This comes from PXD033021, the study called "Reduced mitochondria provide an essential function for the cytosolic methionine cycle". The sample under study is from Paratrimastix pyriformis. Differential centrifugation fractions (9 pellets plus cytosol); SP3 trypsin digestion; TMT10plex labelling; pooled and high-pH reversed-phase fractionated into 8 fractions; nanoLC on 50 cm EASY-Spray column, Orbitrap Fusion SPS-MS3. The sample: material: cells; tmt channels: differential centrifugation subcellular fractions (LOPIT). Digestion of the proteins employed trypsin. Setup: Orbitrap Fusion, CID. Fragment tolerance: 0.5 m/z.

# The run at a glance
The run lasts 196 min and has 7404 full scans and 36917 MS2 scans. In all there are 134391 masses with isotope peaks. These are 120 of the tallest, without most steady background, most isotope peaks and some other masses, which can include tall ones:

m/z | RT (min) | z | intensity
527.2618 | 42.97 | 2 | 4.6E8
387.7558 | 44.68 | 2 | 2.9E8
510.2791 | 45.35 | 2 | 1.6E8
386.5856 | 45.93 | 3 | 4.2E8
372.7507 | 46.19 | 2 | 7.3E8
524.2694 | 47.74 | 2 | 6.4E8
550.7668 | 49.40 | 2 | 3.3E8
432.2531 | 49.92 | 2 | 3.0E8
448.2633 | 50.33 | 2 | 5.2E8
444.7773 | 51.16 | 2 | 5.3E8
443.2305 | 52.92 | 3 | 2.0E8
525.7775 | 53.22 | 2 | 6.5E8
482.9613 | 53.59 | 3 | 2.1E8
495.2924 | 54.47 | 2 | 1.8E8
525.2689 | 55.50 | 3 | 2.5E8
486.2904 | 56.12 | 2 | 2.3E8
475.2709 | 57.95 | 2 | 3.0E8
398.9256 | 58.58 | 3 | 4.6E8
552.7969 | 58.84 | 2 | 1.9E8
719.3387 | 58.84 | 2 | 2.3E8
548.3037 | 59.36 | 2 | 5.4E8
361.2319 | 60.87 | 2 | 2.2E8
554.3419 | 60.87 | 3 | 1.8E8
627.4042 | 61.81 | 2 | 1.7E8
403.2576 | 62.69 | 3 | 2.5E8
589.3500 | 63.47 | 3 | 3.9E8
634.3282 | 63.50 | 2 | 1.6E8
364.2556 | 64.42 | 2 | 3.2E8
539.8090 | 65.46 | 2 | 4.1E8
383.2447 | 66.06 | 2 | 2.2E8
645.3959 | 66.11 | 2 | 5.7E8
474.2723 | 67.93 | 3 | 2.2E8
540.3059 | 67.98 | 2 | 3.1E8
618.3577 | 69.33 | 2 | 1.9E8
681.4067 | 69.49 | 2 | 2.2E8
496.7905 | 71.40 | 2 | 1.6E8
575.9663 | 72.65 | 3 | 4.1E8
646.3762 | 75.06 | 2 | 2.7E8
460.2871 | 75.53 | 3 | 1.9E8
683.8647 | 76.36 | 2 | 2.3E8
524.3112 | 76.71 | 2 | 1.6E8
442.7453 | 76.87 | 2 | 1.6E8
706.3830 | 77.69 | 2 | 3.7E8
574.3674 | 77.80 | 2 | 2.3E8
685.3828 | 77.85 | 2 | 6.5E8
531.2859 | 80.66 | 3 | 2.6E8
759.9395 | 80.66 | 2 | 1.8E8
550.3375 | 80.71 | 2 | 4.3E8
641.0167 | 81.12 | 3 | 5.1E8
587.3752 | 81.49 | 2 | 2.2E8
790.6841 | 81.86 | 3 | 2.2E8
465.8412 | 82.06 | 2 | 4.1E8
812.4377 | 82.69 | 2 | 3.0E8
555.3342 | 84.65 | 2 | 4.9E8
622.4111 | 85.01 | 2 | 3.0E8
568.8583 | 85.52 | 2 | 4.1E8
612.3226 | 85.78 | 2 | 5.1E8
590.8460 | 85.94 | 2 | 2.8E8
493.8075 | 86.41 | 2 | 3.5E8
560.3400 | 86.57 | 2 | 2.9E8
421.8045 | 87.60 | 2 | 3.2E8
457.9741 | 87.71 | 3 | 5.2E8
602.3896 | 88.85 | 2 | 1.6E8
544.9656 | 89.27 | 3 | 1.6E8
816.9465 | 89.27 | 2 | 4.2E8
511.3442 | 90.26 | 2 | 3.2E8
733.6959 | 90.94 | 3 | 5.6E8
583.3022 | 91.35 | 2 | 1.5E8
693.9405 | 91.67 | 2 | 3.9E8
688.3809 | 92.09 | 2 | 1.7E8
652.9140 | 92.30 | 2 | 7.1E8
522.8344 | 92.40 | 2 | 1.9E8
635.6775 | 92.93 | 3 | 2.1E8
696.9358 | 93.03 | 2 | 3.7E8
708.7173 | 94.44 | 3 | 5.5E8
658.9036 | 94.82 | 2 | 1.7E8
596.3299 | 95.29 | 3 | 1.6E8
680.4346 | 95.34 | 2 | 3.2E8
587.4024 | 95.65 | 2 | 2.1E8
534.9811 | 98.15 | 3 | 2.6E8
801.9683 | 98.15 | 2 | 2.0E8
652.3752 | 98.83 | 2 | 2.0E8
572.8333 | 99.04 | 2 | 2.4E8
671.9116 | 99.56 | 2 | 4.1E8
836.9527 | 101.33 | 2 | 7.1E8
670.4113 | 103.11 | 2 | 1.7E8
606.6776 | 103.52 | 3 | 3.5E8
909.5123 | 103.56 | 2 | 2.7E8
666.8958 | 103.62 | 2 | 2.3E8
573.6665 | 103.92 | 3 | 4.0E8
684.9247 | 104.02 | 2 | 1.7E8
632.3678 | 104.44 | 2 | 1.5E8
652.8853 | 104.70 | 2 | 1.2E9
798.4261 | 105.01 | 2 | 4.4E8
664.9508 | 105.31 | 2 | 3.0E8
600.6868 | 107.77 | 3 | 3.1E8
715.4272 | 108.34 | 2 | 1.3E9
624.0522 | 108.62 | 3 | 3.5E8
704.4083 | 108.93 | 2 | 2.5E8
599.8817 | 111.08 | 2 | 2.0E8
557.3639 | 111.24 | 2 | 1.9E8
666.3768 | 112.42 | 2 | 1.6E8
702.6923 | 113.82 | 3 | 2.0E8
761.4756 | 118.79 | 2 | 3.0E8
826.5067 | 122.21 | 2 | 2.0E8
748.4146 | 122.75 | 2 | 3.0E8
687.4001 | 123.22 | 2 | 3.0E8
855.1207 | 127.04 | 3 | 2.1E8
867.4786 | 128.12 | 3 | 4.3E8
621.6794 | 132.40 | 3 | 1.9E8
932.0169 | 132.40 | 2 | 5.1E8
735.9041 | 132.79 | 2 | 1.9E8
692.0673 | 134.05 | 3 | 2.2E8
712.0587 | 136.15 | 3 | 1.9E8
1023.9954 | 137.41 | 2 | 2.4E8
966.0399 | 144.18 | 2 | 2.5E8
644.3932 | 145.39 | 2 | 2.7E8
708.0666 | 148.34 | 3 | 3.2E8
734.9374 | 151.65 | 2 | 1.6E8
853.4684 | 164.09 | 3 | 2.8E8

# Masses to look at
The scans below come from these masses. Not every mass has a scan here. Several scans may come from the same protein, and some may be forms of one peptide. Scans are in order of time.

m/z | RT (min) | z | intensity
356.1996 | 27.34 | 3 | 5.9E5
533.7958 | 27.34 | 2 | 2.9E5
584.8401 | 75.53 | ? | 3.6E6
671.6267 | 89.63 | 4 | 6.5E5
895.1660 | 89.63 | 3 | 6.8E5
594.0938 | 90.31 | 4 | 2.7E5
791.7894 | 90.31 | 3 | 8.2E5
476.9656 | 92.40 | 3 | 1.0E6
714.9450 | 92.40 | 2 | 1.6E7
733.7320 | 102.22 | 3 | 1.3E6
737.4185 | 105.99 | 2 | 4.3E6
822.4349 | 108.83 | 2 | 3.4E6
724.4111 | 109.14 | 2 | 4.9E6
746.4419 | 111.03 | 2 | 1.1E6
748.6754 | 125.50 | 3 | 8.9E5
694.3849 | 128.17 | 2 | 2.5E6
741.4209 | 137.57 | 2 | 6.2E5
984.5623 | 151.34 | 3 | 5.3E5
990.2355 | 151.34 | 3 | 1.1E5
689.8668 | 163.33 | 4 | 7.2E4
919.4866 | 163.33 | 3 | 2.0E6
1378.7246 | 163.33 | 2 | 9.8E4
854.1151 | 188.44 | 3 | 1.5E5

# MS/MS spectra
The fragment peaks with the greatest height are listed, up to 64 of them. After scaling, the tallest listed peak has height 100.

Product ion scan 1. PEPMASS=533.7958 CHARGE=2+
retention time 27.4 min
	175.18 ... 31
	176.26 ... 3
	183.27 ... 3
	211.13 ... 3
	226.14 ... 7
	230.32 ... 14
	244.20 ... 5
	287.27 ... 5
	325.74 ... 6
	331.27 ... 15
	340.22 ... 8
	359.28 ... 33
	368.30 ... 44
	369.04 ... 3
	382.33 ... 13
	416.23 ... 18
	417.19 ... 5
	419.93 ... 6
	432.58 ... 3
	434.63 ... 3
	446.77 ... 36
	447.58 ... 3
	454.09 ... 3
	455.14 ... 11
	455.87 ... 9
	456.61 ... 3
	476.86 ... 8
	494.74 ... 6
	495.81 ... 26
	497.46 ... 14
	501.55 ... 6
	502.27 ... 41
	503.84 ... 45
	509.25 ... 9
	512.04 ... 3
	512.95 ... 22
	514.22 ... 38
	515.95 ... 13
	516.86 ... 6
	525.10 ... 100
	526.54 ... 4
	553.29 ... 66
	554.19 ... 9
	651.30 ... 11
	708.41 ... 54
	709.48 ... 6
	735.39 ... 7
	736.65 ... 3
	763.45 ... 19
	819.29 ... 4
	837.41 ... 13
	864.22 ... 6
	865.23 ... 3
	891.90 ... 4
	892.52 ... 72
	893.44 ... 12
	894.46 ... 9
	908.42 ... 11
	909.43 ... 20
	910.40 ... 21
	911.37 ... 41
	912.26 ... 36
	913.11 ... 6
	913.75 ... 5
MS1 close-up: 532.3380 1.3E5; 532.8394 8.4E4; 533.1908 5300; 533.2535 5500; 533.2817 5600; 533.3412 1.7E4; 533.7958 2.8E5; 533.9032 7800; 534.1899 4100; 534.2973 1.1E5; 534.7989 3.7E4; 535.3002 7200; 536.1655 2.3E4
Likeliest peptide: [TMT6plex]-EGHPIER (almost certain, 99%)
From: Uridine kinase (PAPYR_9417, A0ABQ8UFN3)
Matched peaks:
  175.18 y1
  331.27 a1
  359.28 b1
  382.33 b5^2+
  416.23 b2
  446.77 b6^2+
  514.22 y4
  525.10 p-H2O^2+
  553.29 b3
  554.19 b3 isotope
  651.30 y5
  708.41 y6
  709.48 y6 isotope
  763.45 b5
  892.52 b6
  893.44 b6 isotope

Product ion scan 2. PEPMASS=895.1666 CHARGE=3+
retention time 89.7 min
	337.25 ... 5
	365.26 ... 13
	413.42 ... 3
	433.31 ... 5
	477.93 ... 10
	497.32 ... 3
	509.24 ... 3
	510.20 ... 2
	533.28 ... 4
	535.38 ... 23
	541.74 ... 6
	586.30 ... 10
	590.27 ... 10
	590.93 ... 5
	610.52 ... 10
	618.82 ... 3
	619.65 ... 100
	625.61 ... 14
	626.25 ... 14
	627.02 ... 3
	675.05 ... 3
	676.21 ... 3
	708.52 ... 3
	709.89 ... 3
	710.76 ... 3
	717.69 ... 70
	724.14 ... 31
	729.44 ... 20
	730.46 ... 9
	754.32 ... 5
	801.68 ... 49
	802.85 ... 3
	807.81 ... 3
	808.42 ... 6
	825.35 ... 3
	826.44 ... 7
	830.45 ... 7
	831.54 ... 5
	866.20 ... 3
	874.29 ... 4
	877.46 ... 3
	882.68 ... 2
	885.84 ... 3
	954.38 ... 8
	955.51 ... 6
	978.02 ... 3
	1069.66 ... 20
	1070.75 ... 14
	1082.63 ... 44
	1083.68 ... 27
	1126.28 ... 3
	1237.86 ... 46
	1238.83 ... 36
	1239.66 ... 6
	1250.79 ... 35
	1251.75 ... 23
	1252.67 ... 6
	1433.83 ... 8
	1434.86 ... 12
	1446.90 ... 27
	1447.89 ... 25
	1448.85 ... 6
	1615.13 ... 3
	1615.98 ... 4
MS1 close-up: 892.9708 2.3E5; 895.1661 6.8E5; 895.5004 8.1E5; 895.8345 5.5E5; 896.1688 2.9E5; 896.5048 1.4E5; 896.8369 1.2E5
Likeliest peptide: [TMT6plex]-PSATPAAEQPAPVPAPAATPQAGK[TMT6plex] (highly likely, 90%)
From: Uncharacterized protein (PAPYR_10294, A0ABQ8UDI0)
Matched peaks:
  365.26 y5^2+
  433.31 y2
  477.93 b8^2+ or y8-H2O^2+
  535.38 y9^2+
  586.30 b4
  619.65 y11^2+
  708.52 y13-H2O^2+
  717.69 y13^2+
  724.14 b13^2+
  729.44 y5
  730.46 y5 isotope
  754.32 b6
  801.68 y15^2+
  825.35 b7
  830.45 y6
  831.54 y6 isotope
  978.02 b19^2+
  1069.66 y9
  1070.75 y9 isotope
  1082.63 b9
  1083.68 b9 isotope
  1126.28 b22^2+
  1237.86 y11
  1238.83 y11 isotope
  1250.79 b11
  1251.75 b11 isotope
  1433.83 y13
  1446.90 b13
  1447.89 b13 isotope

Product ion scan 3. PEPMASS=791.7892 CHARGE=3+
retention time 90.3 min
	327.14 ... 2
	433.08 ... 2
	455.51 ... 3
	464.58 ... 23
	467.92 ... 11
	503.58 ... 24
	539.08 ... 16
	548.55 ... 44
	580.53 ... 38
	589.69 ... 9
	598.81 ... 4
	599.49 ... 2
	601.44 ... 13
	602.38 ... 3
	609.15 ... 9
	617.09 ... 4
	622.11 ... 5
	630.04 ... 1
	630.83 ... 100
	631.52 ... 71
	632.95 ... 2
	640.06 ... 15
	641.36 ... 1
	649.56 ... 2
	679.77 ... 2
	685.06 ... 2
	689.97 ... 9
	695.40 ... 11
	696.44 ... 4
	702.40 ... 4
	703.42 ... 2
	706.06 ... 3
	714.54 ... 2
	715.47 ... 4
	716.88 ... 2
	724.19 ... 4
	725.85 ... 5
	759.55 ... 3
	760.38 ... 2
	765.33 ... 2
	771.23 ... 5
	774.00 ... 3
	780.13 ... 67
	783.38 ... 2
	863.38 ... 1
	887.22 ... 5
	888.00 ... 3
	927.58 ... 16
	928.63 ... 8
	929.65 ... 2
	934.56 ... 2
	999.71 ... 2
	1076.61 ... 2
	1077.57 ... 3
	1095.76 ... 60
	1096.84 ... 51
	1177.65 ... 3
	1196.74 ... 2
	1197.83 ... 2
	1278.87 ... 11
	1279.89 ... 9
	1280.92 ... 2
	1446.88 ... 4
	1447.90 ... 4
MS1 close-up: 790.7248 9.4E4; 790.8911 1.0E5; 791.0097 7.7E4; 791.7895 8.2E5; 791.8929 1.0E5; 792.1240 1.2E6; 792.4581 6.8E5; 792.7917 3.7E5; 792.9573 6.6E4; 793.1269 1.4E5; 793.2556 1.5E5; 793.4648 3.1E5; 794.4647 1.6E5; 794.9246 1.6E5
Likeliest peptide: [TMT6plex]-APTPVPAAAATTPAPQTPAGK[TMT6plex] (almost certain, 99%)
From: Uncharacterized protein (PAPYR_10294, A0ABQ8UDI0)
Matched peaks:
  464.58 y7^2+
  467.92 b8^2+
  503.58 b9^2+
  539.08 b10^2+
  548.55 y9^2+
  580.53 b11-H2O^2+
  589.69 b11^2+
  598.81 y10^2+
  601.44 y4
  602.38 y4 isotope
  630.83 b12-H2O^2+
  640.06 b12^2+
  649.56 y11^2+
  695.40 b5
  696.44 b5 isotope
  702.40 y5
  703.42 y5 isotope
  724.19 b14^2+
  887.22 b17^2+
  927.58 y7
  928.63 y7 isotope
  934.56 b8
  999.71 b20^2+
  1076.61 b10
  1095.76 y9
  1096.84 y9 isotope
  1177.65 b11
  1196.74 y10
  1278.87 b12
  1279.89 b12 isotope
  1446.88 b14
  1447.90 b14 isotope

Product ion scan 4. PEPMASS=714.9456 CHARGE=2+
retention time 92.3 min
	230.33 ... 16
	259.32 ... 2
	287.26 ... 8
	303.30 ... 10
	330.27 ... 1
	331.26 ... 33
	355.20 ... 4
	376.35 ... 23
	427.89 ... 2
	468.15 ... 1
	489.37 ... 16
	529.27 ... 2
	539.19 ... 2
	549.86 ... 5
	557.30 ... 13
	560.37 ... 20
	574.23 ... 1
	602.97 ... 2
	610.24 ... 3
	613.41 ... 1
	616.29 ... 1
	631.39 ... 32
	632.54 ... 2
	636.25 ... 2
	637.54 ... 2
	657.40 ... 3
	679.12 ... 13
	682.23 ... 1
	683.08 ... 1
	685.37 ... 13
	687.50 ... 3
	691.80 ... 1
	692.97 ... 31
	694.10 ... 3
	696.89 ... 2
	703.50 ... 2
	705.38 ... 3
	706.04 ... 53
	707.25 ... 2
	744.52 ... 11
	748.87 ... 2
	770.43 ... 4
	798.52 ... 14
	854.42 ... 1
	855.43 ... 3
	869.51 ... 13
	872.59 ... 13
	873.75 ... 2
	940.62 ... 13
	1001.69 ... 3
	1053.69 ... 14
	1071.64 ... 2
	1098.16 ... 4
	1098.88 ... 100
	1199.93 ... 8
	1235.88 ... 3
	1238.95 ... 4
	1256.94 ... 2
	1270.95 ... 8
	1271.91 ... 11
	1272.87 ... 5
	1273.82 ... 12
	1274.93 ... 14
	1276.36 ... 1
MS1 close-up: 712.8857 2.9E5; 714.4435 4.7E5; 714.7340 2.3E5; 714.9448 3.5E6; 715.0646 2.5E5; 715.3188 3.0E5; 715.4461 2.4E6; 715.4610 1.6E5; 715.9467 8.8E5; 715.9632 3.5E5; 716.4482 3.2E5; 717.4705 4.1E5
Likeliest peptide: [TMT6plex]-TPEQIAALK[TMT6plex] (almost certain, 99%)
From: Uncharacterized protein (PAPYR_10294, A0ABQ8UDI0)
Matched peaks:
  303.30 a1
  331.26 b1
  376.35 y1
  489.37 y2
  529.27 a3
  549.86 y8^2+
  557.30 b3
  560.37 y3
  631.39 y4
  632.54 y4 isotope
  657.40 a4
  685.37 b4
  706.04 p-H2O^2+
  744.52 y5
  770.43 a5
  798.52 b5
  869.51 b6
  872.59 y6
  873.75 y6 isotope
  940.62 b7
  1001.69 y7
  1053.69 b8
  1098.88 y8

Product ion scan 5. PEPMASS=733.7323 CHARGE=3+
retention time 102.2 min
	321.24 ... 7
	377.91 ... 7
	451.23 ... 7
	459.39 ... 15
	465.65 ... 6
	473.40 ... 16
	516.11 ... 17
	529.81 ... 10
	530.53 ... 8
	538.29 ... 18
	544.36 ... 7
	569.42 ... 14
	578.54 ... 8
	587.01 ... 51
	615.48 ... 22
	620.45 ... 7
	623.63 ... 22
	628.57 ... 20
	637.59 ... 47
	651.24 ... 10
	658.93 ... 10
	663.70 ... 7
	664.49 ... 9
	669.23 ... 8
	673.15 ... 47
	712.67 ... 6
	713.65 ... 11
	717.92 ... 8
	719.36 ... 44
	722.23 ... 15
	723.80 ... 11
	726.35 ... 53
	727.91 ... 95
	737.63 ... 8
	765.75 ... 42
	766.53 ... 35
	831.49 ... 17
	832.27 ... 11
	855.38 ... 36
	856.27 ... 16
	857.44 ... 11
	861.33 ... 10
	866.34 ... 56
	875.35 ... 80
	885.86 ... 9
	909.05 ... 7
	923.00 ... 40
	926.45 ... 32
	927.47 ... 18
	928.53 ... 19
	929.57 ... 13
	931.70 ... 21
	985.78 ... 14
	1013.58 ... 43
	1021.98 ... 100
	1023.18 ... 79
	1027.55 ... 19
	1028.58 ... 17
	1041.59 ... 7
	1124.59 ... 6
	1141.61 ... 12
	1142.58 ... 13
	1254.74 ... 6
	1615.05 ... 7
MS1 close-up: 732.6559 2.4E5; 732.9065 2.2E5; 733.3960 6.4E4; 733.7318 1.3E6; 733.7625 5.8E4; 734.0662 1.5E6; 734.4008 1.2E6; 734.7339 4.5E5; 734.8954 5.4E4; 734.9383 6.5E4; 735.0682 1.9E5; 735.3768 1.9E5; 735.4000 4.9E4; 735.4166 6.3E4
Likeliest peptide: [TMT6plex]-SLRPVYLNTAEGMSIYR (almost certain, 99%)
From: Uridine kinase (PAPYR_9417, A0ABQ8UFN3)
Matched peaks:
  321.24 y2-NH3
  451.23 y3
  473.40 b6^2+
  529.81 b7^2+
  538.29 y4
  569.42 b3-NH3
  587.01 b8^2+
  628.57 b9-H2O^2+ or y16^3+
  637.59 b9^2+
  651.24 y5-H2O
  669.23 y5
  673.15 b10^2+
  726.35 y6
  727.91 p-H2O^3+
  737.63 b11^2+
  765.75 b12^2+
  831.49 b13^2+
  855.38 y7
  856.27 y7 isotope
  875.35 b14^2+
  885.86 y15^2+
  923.00 b15-H2O^2+ or b15-NH3^2+
  926.45 y8
  927.47 y8 isotope
  928.53 b6-NH3
  929.57 b6-NH3 isotope
  931.70 b15^2+
  1027.55 y9
  1041.59 b7-NH3
  1124.59 y10-NH3
  1141.61 y10
  1254.74 y11

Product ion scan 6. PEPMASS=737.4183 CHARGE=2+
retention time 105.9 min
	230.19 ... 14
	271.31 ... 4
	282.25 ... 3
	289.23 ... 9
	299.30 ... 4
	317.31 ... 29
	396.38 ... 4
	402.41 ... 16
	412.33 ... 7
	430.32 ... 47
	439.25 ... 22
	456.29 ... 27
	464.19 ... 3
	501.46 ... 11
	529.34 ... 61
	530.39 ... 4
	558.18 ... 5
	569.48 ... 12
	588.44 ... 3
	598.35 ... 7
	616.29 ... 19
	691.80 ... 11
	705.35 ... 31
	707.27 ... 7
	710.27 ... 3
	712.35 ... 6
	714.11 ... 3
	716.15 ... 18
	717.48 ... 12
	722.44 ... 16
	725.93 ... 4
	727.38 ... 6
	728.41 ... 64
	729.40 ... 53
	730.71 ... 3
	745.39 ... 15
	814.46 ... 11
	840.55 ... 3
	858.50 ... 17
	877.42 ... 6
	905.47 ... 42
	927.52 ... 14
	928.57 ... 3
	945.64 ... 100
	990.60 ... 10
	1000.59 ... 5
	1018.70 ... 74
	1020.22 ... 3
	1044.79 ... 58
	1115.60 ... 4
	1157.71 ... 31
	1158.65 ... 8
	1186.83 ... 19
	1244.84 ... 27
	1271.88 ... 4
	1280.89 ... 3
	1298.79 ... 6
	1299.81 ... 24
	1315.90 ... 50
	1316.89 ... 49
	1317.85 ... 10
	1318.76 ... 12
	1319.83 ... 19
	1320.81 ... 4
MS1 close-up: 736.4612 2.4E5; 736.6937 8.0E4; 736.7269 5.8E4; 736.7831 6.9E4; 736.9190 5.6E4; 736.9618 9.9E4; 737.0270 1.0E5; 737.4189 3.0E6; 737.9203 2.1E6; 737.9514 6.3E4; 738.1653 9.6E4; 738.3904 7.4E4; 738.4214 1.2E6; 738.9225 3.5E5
Likeliest peptide: [TMT6plex]-SLVSEC[Carbamidomethyl]LPALR (almost certain, 99%)
From: Mannosyltransferase (PAPYR_3607, A0ABQ8UPK8)
Matched peaks:
  271.31 y2-NH3
  289.23 a1
  317.31 b1
  402.41 a2
  412.33 b2-H2O
  430.32 b2
  439.25 y4-NH3
  456.29 y4
  501.46 a3
  529.34 b3
  530.39 b3 isotope
  569.48 y5
  588.44 a4
  598.35 b4-H2O
  616.29 b4
  712.35 y6-NH3
  717.48 a5
  727.38 b5-H2O
  728.41 p-H2O^2+
  745.39 b5
  840.55 y7-H2O
  858.50 y7
  877.42 a6
  905.47 b6
  927.52 y8-H2O
  945.64 y8
  990.60 a7
  1000.59 b7-H2O
  1018.70 b7
  1044.79 y9
  1115.60 b8
  1157.71 y10
  1158.65 y10 isotope
  1186.83 b9
  1271.88 a10
  1299.81 b10

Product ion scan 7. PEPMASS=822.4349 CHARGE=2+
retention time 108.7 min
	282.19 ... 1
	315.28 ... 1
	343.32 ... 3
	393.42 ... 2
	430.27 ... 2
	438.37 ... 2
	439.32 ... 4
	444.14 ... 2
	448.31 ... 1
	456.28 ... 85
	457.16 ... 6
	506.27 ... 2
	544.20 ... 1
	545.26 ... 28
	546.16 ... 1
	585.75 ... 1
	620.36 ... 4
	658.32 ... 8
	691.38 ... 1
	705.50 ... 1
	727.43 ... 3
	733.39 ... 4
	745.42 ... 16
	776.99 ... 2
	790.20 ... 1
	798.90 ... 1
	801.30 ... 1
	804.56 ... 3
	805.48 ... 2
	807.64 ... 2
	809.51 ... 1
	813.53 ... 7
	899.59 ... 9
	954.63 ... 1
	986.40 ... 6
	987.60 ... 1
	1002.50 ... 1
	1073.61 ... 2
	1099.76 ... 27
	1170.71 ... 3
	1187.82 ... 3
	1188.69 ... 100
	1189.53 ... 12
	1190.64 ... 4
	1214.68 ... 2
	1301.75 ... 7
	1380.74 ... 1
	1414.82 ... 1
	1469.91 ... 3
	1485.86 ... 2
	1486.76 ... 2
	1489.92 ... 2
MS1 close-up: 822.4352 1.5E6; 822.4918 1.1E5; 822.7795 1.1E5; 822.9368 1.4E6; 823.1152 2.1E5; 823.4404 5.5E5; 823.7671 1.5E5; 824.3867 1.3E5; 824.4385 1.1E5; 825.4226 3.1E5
Likeliest peptide: [TMT6plex]-LSDLSPC[Carbamidomethyl]ADPLAR (almost certain, 99%)
From: Uncharacterized protein (PAPYR_8580, A0ABQ8UAE2)
Matched peaks:
  343.32 b1
  439.32 y4-NH3
  456.28 y4
  457.16 y4 isotope
  545.26 b3
  546.16 b3 isotope
  658.32 b4
  727.43 b5-H2O
  745.42 b5
  813.53 p-H2O^2+
  899.59 y8
  986.40 y9
  1073.61 b8
  1099.76 y10
  1170.71 b9-H2O
  1188.69 b9
  1189.53 b9 isotope
  1214.68 y11
  1301.75 y12
  1469.91 b12

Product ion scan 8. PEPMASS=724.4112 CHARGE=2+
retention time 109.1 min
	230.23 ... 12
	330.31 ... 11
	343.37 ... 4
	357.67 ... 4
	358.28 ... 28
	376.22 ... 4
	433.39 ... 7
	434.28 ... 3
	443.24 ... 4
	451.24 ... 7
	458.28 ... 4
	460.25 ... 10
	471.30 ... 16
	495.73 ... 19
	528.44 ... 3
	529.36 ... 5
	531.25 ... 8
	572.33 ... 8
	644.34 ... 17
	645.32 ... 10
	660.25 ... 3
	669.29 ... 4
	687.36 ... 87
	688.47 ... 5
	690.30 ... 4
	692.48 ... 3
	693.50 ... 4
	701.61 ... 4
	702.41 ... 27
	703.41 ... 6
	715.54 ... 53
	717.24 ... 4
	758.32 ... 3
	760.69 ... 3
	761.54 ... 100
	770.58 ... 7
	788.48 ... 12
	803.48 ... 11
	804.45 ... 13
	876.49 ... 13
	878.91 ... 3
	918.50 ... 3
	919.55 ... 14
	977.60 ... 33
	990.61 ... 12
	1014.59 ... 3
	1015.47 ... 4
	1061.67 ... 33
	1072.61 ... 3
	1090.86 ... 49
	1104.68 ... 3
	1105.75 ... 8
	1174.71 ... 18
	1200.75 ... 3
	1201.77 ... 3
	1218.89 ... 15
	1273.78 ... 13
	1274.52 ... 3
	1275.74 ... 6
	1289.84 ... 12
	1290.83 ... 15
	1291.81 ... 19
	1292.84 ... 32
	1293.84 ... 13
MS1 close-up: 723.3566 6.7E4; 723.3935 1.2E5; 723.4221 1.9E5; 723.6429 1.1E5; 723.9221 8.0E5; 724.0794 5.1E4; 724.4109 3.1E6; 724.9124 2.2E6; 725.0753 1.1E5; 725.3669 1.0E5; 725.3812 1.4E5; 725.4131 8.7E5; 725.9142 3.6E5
Likeliest peptide: [TMT6plex]-QLTDTMAAIVR (almost certain, 99%)
From: Uridine kinase (PAPYR_9417, A0ABQ8UFN3)
Matched peaks:
  330.31 a1
  358.28 b1
  458.28 y4
  471.30 b2
  529.36 y5
  572.33 b3
  687.36 b4
  688.47 b4 isotope
  715.54 p-H2O^2+
  761.54 y7
  770.58 b5-H2O
  788.48 b5
  876.49 y8
  919.55 b6
  977.60 y9
  990.61 b7
  1061.67 b8
  1072.61 y10-H2O
  1090.86 y10
  1174.71 b9
  1273.78 b10

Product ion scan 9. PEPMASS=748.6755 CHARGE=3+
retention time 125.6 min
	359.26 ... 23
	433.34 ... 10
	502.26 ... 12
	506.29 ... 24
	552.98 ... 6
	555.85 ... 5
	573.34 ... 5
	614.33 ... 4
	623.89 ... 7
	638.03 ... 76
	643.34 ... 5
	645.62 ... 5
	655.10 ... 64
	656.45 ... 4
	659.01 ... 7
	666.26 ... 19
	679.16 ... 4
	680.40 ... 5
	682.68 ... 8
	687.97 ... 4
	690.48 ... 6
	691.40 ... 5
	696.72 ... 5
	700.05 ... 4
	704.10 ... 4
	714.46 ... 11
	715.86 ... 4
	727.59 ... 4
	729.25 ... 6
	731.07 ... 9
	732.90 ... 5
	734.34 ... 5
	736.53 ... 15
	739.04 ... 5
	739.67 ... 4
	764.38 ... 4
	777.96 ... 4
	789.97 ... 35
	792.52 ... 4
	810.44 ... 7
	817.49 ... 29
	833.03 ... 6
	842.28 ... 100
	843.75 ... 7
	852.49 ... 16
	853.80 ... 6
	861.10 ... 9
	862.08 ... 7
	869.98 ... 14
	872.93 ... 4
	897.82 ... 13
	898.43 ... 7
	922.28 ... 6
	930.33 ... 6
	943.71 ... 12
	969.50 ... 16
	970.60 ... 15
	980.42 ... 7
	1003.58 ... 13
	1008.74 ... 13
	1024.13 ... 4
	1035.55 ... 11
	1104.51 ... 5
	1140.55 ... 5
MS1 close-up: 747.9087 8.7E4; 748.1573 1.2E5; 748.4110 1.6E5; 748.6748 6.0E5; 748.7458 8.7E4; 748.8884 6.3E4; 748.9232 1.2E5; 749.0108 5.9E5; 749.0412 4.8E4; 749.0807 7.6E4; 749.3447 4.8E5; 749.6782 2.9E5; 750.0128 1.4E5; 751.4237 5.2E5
Likeliest peptide: [TMT6plex]-GDSQSIWTC[Carbamidomethyl]QWC[Carbamidomethyl]FPSR (almost certain, 99%)
From: Uncharacterized protein (PAPYR_10294, A0ABQ8UDI0)
Matched peaks:
  359.26 y3
  502.26 b7^2+
  506.29 y4
  552.98 b8^2+
  666.26 y5
  714.46 y10^2+
  789.97 b11^2+
  817.49 b6
  852.49 y6
  861.10 b12-H2O^2+
  943.71 b13^2+
  980.42 y7
  1003.58 b7
  1035.55 b15^2+
  1104.51 b8
  1140.55 y8

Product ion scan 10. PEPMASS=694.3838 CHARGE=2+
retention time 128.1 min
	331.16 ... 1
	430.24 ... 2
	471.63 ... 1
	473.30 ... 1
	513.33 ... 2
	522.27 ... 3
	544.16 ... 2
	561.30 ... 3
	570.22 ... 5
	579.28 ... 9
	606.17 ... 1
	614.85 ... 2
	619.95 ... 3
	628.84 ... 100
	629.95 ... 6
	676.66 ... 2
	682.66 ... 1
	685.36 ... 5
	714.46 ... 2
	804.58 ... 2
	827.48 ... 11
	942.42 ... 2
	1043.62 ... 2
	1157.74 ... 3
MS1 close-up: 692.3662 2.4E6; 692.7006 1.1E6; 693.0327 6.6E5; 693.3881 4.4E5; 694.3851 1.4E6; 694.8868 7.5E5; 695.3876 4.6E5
Likeliest peptide: [TMT6plex]-GLNEAIDTNVL (highly likely, 90%)
From: Uridine kinase (PAPYR_9417, A0ABQ8UFN3)
Matched peaks:
  561.30 y5
  685.36 p-H2O^2+
  714.46 b5
  827.48 b6
  1043.62 b8
  1157.74 b9

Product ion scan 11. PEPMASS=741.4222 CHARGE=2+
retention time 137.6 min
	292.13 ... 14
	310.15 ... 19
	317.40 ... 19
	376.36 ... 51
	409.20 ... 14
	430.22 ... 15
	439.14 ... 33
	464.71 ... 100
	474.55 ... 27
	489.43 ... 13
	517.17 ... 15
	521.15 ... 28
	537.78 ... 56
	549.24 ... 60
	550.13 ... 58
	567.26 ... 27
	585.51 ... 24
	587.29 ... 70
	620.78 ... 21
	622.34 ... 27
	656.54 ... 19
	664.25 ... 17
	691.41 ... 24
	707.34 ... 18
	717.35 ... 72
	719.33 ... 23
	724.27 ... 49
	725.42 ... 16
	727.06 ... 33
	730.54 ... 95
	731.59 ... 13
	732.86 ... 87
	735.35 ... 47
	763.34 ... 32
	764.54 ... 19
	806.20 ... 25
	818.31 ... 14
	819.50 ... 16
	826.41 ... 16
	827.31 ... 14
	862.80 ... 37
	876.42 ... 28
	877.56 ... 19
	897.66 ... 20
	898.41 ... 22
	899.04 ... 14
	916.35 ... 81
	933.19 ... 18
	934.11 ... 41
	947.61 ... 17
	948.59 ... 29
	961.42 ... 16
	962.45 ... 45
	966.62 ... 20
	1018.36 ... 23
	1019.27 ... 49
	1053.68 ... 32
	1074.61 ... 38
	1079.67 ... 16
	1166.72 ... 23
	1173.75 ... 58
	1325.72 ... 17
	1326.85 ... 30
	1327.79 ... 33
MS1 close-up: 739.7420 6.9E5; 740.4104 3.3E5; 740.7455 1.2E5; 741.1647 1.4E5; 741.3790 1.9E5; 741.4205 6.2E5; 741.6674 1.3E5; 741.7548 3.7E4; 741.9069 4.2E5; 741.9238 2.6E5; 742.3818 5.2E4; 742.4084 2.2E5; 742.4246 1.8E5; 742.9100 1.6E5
Likeliest peptide: [TMT6plex]-SLSFVLAMAASR (highly likely, 90%)
From: Uridine kinase (PAPYR_9417, A0ABQ8UFN3)
Matched peaks:
  317.40 b1
  430.22 b2
  489.43 a3
  517.17 b3 or y5-H2O
  664.25 b4
  719.33 y7
  732.86 p-H2O^2+
  763.34 b5
  818.31 y8
  876.42 b6
  877.56 b6 isotope
  947.61 b7
  948.59 y9-NH3

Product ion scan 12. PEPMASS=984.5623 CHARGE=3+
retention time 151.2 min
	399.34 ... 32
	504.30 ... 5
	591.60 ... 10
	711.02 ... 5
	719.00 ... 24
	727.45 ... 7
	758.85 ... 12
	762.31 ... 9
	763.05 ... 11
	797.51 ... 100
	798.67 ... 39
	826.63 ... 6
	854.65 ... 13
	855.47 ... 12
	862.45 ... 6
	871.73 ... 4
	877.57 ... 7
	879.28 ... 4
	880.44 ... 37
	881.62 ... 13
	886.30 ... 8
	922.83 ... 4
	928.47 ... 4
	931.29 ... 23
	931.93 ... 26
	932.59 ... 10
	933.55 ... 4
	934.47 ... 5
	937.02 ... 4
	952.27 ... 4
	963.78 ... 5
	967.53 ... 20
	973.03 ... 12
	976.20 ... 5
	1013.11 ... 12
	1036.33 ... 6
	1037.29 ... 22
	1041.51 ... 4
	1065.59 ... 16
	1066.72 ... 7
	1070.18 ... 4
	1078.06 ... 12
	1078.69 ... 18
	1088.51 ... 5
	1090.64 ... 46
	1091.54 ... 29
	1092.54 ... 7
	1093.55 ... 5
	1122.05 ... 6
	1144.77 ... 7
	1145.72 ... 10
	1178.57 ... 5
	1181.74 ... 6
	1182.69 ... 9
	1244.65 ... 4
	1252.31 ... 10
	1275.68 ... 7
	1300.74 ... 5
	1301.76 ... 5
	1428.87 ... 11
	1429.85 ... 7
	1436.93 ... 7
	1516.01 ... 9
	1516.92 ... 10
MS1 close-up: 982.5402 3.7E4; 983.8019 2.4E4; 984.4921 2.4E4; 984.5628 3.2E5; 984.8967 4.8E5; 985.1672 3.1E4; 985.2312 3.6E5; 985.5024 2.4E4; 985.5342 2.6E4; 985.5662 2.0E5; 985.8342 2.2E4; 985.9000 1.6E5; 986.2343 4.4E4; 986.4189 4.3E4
Likeliest peptide: [TMT6plex]-SLYSSLPLPLQSPTGPVGMPPVQK[TMT6plex] (highly likely, 90%)
From: Uncharacterized protein (PAPYR_2587, A0ABQ8USS2)
Matched peaks:
  399.34 y5^2+
  504.30 y2
  591.60 y9^2+
  719.00 y12^2+
  758.85 b12^2+
  762.31 y13^2+
  797.51 y5
  798.67 y5 isotope
  826.63 y14^2+
  862.45 b6-H2O
  880.44 b6
  881.62 b6 isotope
  886.30 b15^2+
  928.47 y6
  931.93 y16^2+
  934.47 b16^2+
  967.53 y7-H2O
  1078.06 b19^2+
  1090.64 b8
  1091.54 b8 isotope
  1181.74 y9
  1300.74 b10
  1301.76 b10 isotope
  1428.87 b11
  1429.85 b11 isotope
  1436.93 y12
  1516.01 b12
  1516.92 b12 isotope

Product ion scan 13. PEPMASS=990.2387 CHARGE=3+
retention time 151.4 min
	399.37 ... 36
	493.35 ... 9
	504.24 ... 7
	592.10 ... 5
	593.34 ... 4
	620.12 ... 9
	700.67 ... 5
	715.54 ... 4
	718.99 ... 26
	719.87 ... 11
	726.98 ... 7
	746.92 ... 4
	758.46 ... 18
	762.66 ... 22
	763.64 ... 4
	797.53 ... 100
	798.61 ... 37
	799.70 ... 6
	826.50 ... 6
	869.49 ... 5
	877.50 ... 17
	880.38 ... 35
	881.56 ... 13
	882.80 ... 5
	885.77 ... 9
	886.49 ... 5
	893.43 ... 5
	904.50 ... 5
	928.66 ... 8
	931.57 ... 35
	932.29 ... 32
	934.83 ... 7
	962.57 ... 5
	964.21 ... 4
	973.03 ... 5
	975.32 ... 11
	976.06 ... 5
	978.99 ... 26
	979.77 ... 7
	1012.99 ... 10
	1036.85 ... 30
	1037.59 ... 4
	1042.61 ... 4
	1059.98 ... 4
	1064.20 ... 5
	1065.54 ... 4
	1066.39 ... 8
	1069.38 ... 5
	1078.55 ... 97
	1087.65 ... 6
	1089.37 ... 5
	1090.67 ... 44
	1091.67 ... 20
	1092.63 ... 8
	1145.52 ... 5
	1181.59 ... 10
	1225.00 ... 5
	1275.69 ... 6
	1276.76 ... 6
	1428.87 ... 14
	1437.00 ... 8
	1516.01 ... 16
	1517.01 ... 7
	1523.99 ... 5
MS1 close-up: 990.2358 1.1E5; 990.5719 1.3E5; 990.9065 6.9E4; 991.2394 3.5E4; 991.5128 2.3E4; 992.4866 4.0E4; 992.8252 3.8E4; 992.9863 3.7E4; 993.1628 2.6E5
Likeliest peptide: [TMT6plex]-SLYSSLPLPLQSPTGPVGM[Oxidation]PPVQK[TMT6plex] picked at isotope +1 (more likely than not, 65%); something else (less likely, 35%)
From: Uncharacterized protein (PAPYR_2587, A0ABQ8USS2), if the peptide is right
Matched peaks:
  399.37 y5^2+
  504.24 y2
  726.98 y12^2+
  758.46 b12^2+
  797.53 y5
  798.61 y5 isotope
  880.38 b6
  881.56 b6 isotope
  975.32 b17-H2O^2+
  1012.99 b18^2+
  1090.67 b8
  1091.67 b8 isotope
  1428.87 b11
  1516.01 b12
  1517.01 b12 isotope

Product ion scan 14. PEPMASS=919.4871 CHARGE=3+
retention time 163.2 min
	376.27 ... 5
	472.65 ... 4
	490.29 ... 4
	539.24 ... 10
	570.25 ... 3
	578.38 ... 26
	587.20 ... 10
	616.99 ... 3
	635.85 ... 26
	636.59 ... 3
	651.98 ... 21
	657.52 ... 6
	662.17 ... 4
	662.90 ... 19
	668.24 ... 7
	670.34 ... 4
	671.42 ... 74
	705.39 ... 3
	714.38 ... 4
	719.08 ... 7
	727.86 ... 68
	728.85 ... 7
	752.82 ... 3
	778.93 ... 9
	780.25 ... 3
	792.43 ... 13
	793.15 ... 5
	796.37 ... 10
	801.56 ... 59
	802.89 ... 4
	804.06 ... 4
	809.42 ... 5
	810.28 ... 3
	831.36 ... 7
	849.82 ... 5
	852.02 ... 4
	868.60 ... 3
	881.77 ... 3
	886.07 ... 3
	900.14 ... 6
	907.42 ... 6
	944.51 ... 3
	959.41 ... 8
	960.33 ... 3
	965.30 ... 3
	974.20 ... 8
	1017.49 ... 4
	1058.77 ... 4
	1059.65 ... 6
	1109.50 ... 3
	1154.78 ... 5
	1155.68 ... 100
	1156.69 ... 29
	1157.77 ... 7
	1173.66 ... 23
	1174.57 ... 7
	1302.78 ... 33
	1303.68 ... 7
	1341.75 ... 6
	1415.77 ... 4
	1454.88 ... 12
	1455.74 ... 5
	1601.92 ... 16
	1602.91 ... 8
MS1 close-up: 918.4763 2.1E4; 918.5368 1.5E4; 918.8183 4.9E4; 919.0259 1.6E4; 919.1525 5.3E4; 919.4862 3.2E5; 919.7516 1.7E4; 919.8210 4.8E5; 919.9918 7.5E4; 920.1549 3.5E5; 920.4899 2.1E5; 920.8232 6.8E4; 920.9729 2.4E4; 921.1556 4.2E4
Likeliest peptide: [TMT6plex]-EMPPFLDNPALFPVYQEYK[TMT6plex] (almost certain, 99%)
From: Uridine kinase (PAPYR_9417, A0ABQ8UFN3)
Matched peaks:
  376.27 y1
  490.29 b2
  539.24 y2
  578.38 y7^2+
  587.20 b3
  635.85 b9^2+
  651.98 y8^2+
  668.24 y3
  671.42 b10^2+
  727.86 b11^2+
  792.43 y11^2+ or b12-H2O^2+
  796.37 y4
  801.56 b12^2+
  831.36 b5
  944.51 b6
  959.41 y5
  960.33 y5 isotope
  1059.65 b7
  1109.50 b17^2+
  1155.68 y7
  1156.69 y7 isotope
  1173.66 b8
  1174.57 b8 isotope
  1302.78 y8
  1303.68 y8 isotope
  1341.75 b10
  1415.77 y9
  1454.88 b11
  1455.74 b11 isotope
  1601.92 b12
  1602.91 b12 isotope

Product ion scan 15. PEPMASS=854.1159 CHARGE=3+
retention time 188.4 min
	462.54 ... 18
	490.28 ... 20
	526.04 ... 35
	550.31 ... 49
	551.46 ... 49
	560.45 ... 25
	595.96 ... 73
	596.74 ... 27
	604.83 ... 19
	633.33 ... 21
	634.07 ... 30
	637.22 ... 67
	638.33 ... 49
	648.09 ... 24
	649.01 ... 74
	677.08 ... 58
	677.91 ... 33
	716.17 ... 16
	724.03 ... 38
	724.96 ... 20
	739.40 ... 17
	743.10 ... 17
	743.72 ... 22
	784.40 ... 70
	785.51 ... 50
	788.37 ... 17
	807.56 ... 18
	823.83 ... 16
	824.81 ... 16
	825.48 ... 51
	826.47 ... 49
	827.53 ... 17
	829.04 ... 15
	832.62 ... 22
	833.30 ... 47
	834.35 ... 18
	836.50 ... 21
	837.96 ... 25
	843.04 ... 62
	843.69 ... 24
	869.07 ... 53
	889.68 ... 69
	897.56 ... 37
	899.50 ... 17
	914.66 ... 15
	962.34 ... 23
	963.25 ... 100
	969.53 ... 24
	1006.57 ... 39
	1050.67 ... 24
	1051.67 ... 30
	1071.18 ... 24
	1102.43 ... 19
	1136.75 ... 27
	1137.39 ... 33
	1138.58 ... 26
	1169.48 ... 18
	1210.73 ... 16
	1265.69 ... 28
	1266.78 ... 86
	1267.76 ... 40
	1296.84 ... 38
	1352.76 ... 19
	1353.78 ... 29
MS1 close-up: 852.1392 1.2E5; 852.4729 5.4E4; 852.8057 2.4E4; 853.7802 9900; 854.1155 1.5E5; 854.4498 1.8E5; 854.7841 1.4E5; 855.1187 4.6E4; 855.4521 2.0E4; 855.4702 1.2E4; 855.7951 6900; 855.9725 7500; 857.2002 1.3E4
Likeliest peptide: [TMT6plex]-TLFFSPGASASPAEALFSFLDR (highly likely, 90%)
From: Uncharacterized protein (PAPYR_8580, A0ABQ8UAE2)
Matched peaks:
  550.31 y4
  633.33 y11^2+
  637.22 y5
  677.08 y12^2+
  784.40 y6
  807.56 b5-H2O
  825.48 b5
  832.62 b15^2+
  897.56 y7
  1050.67 b8
  1265.69 y11
  1352.76 y12

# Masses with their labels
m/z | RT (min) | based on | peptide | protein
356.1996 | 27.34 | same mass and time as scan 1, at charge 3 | [TMT6plex]-EGHPIER | Uridine kinase (A0ABQ8UFN3)
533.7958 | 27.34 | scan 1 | [TMT6plex]-EGHPIER | Uridine kinase (A0ABQ8UFN3)
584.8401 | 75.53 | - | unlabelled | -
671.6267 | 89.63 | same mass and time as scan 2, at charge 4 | [TMT6plex]-PSATPAAEQPAPVPAPAATPQAGK[TMT6plex] | Uncharacterized protein (A0ABQ8UDI0)
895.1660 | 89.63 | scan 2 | [TMT6plex]-PSATPAAEQPAPVPAPAATPQAGK[TMT6plex] | Uncharacterized protein (A0ABQ8UDI0)
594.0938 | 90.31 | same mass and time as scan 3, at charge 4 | [TMT6plex]-APTPVPAAAATTPAPQTPAGK[TMT6plex] | Uncharacterized protein (A0ABQ8UDI0)
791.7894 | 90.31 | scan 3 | [TMT6plex]-APTPVPAAAATTPAPQTPAGK[TMT6plex] | Uncharacterized protein (A0ABQ8UDI0)
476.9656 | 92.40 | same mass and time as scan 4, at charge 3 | [TMT6plex]-TPEQIAALK[TMT6plex] | Uncharacterized protein (A0ABQ8UDI0)
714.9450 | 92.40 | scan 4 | [TMT6plex]-TPEQIAALK[TMT6plex] | Uncharacterized protein (A0ABQ8UDI0)
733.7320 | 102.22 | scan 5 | [TMT6plex]-SLRPVYLNTAEGMSIYR | Uridine kinase (A0ABQ8UFN3)
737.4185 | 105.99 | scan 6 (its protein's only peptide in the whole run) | [TMT6plex]-SLVSEC[Carbamidomethyl]LPALR | Mannosyltransferase (A0ABQ8UPK8) (rests on one peptide)
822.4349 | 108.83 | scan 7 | [TMT6plex]-LSDLSPC[Carbamidomethyl]ADPLAR | Uncharacterized protein (A0ABQ8UAE2)
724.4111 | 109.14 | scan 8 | [TMT6plex]-QLTDTMAAIVR | Uridine kinase (A0ABQ8UFN3)
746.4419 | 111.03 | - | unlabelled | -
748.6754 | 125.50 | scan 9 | [TMT6plex]-GDSQSIWTC[Carbamidomethyl]QWC[Carbamidomethyl]FPSR | Uncharacterized protein (A0ABQ8UDI0)
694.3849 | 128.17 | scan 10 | [TMT6plex]-GLNEAIDTNVL | Uridine kinase (A0ABQ8UFN3)
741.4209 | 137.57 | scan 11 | [TMT6plex]-SLSFVLAMAASR | Uridine kinase (A0ABQ8UFN3)
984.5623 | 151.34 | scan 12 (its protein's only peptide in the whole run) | [TMT6plex]-SLYSSLPLPLQSPTGPVGMPPVQK[TMT6plex] | Uncharacterized protein (A0ABQ8USS2) (rests on one peptide)
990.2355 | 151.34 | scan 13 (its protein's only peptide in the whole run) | [TMT6plex]-SLYSSLPLPLQSPTGPVGM[Oxidation]PPVQK[TMT6plex] picked at isotope +1 (uncertain) | Uncharacterized protein (A0ABQ8USS2), if the peptide is right (rests on one peptide)
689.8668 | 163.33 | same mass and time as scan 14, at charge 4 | [TMT6plex]-EMPPFLDNPALFPVYQEYK[TMT6plex] | Uridine kinase (A0ABQ8UFN3)
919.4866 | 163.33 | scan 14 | [TMT6plex]-EMPPFLDNPALFPVYQEYK[TMT6plex] | Uridine kinase (A0ABQ8UFN3)
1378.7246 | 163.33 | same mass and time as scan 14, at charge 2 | [TMT6plex]-EMPPFLDNPALFPVYQEYK[TMT6plex] | Uridine kinase (A0ABQ8UFN3)
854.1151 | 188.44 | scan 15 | [TMT6plex]-TLFFSPGASASPAEALFSFLDR | Uncharacterized protein (A0ABQ8UAE2)

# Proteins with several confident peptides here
- Scans 1, 5, 8, 10, 11 and 14: 6 peptides of Uridine kinase (PAPYR_9417, A0ABQ8UFN3). These scans cover residues 74-101, 103-114, 151-168 and 247-265 of its 615 residues.
- Scans 2, 3, 4 and 9: 4 peptides of Uncharacterized protein (PAPYR_10294, A0ABQ8UDI0). These scans cover residues 14-29, 59-67, 136-156 and 280-303 of its 367 residues.
- Scans 7 and 15: 2 peptides of Uncharacterized protein (PAPYR_8580, A0ABQ8UAE2). These scans cover residues 255-276 and 385-397 of its 553 residues.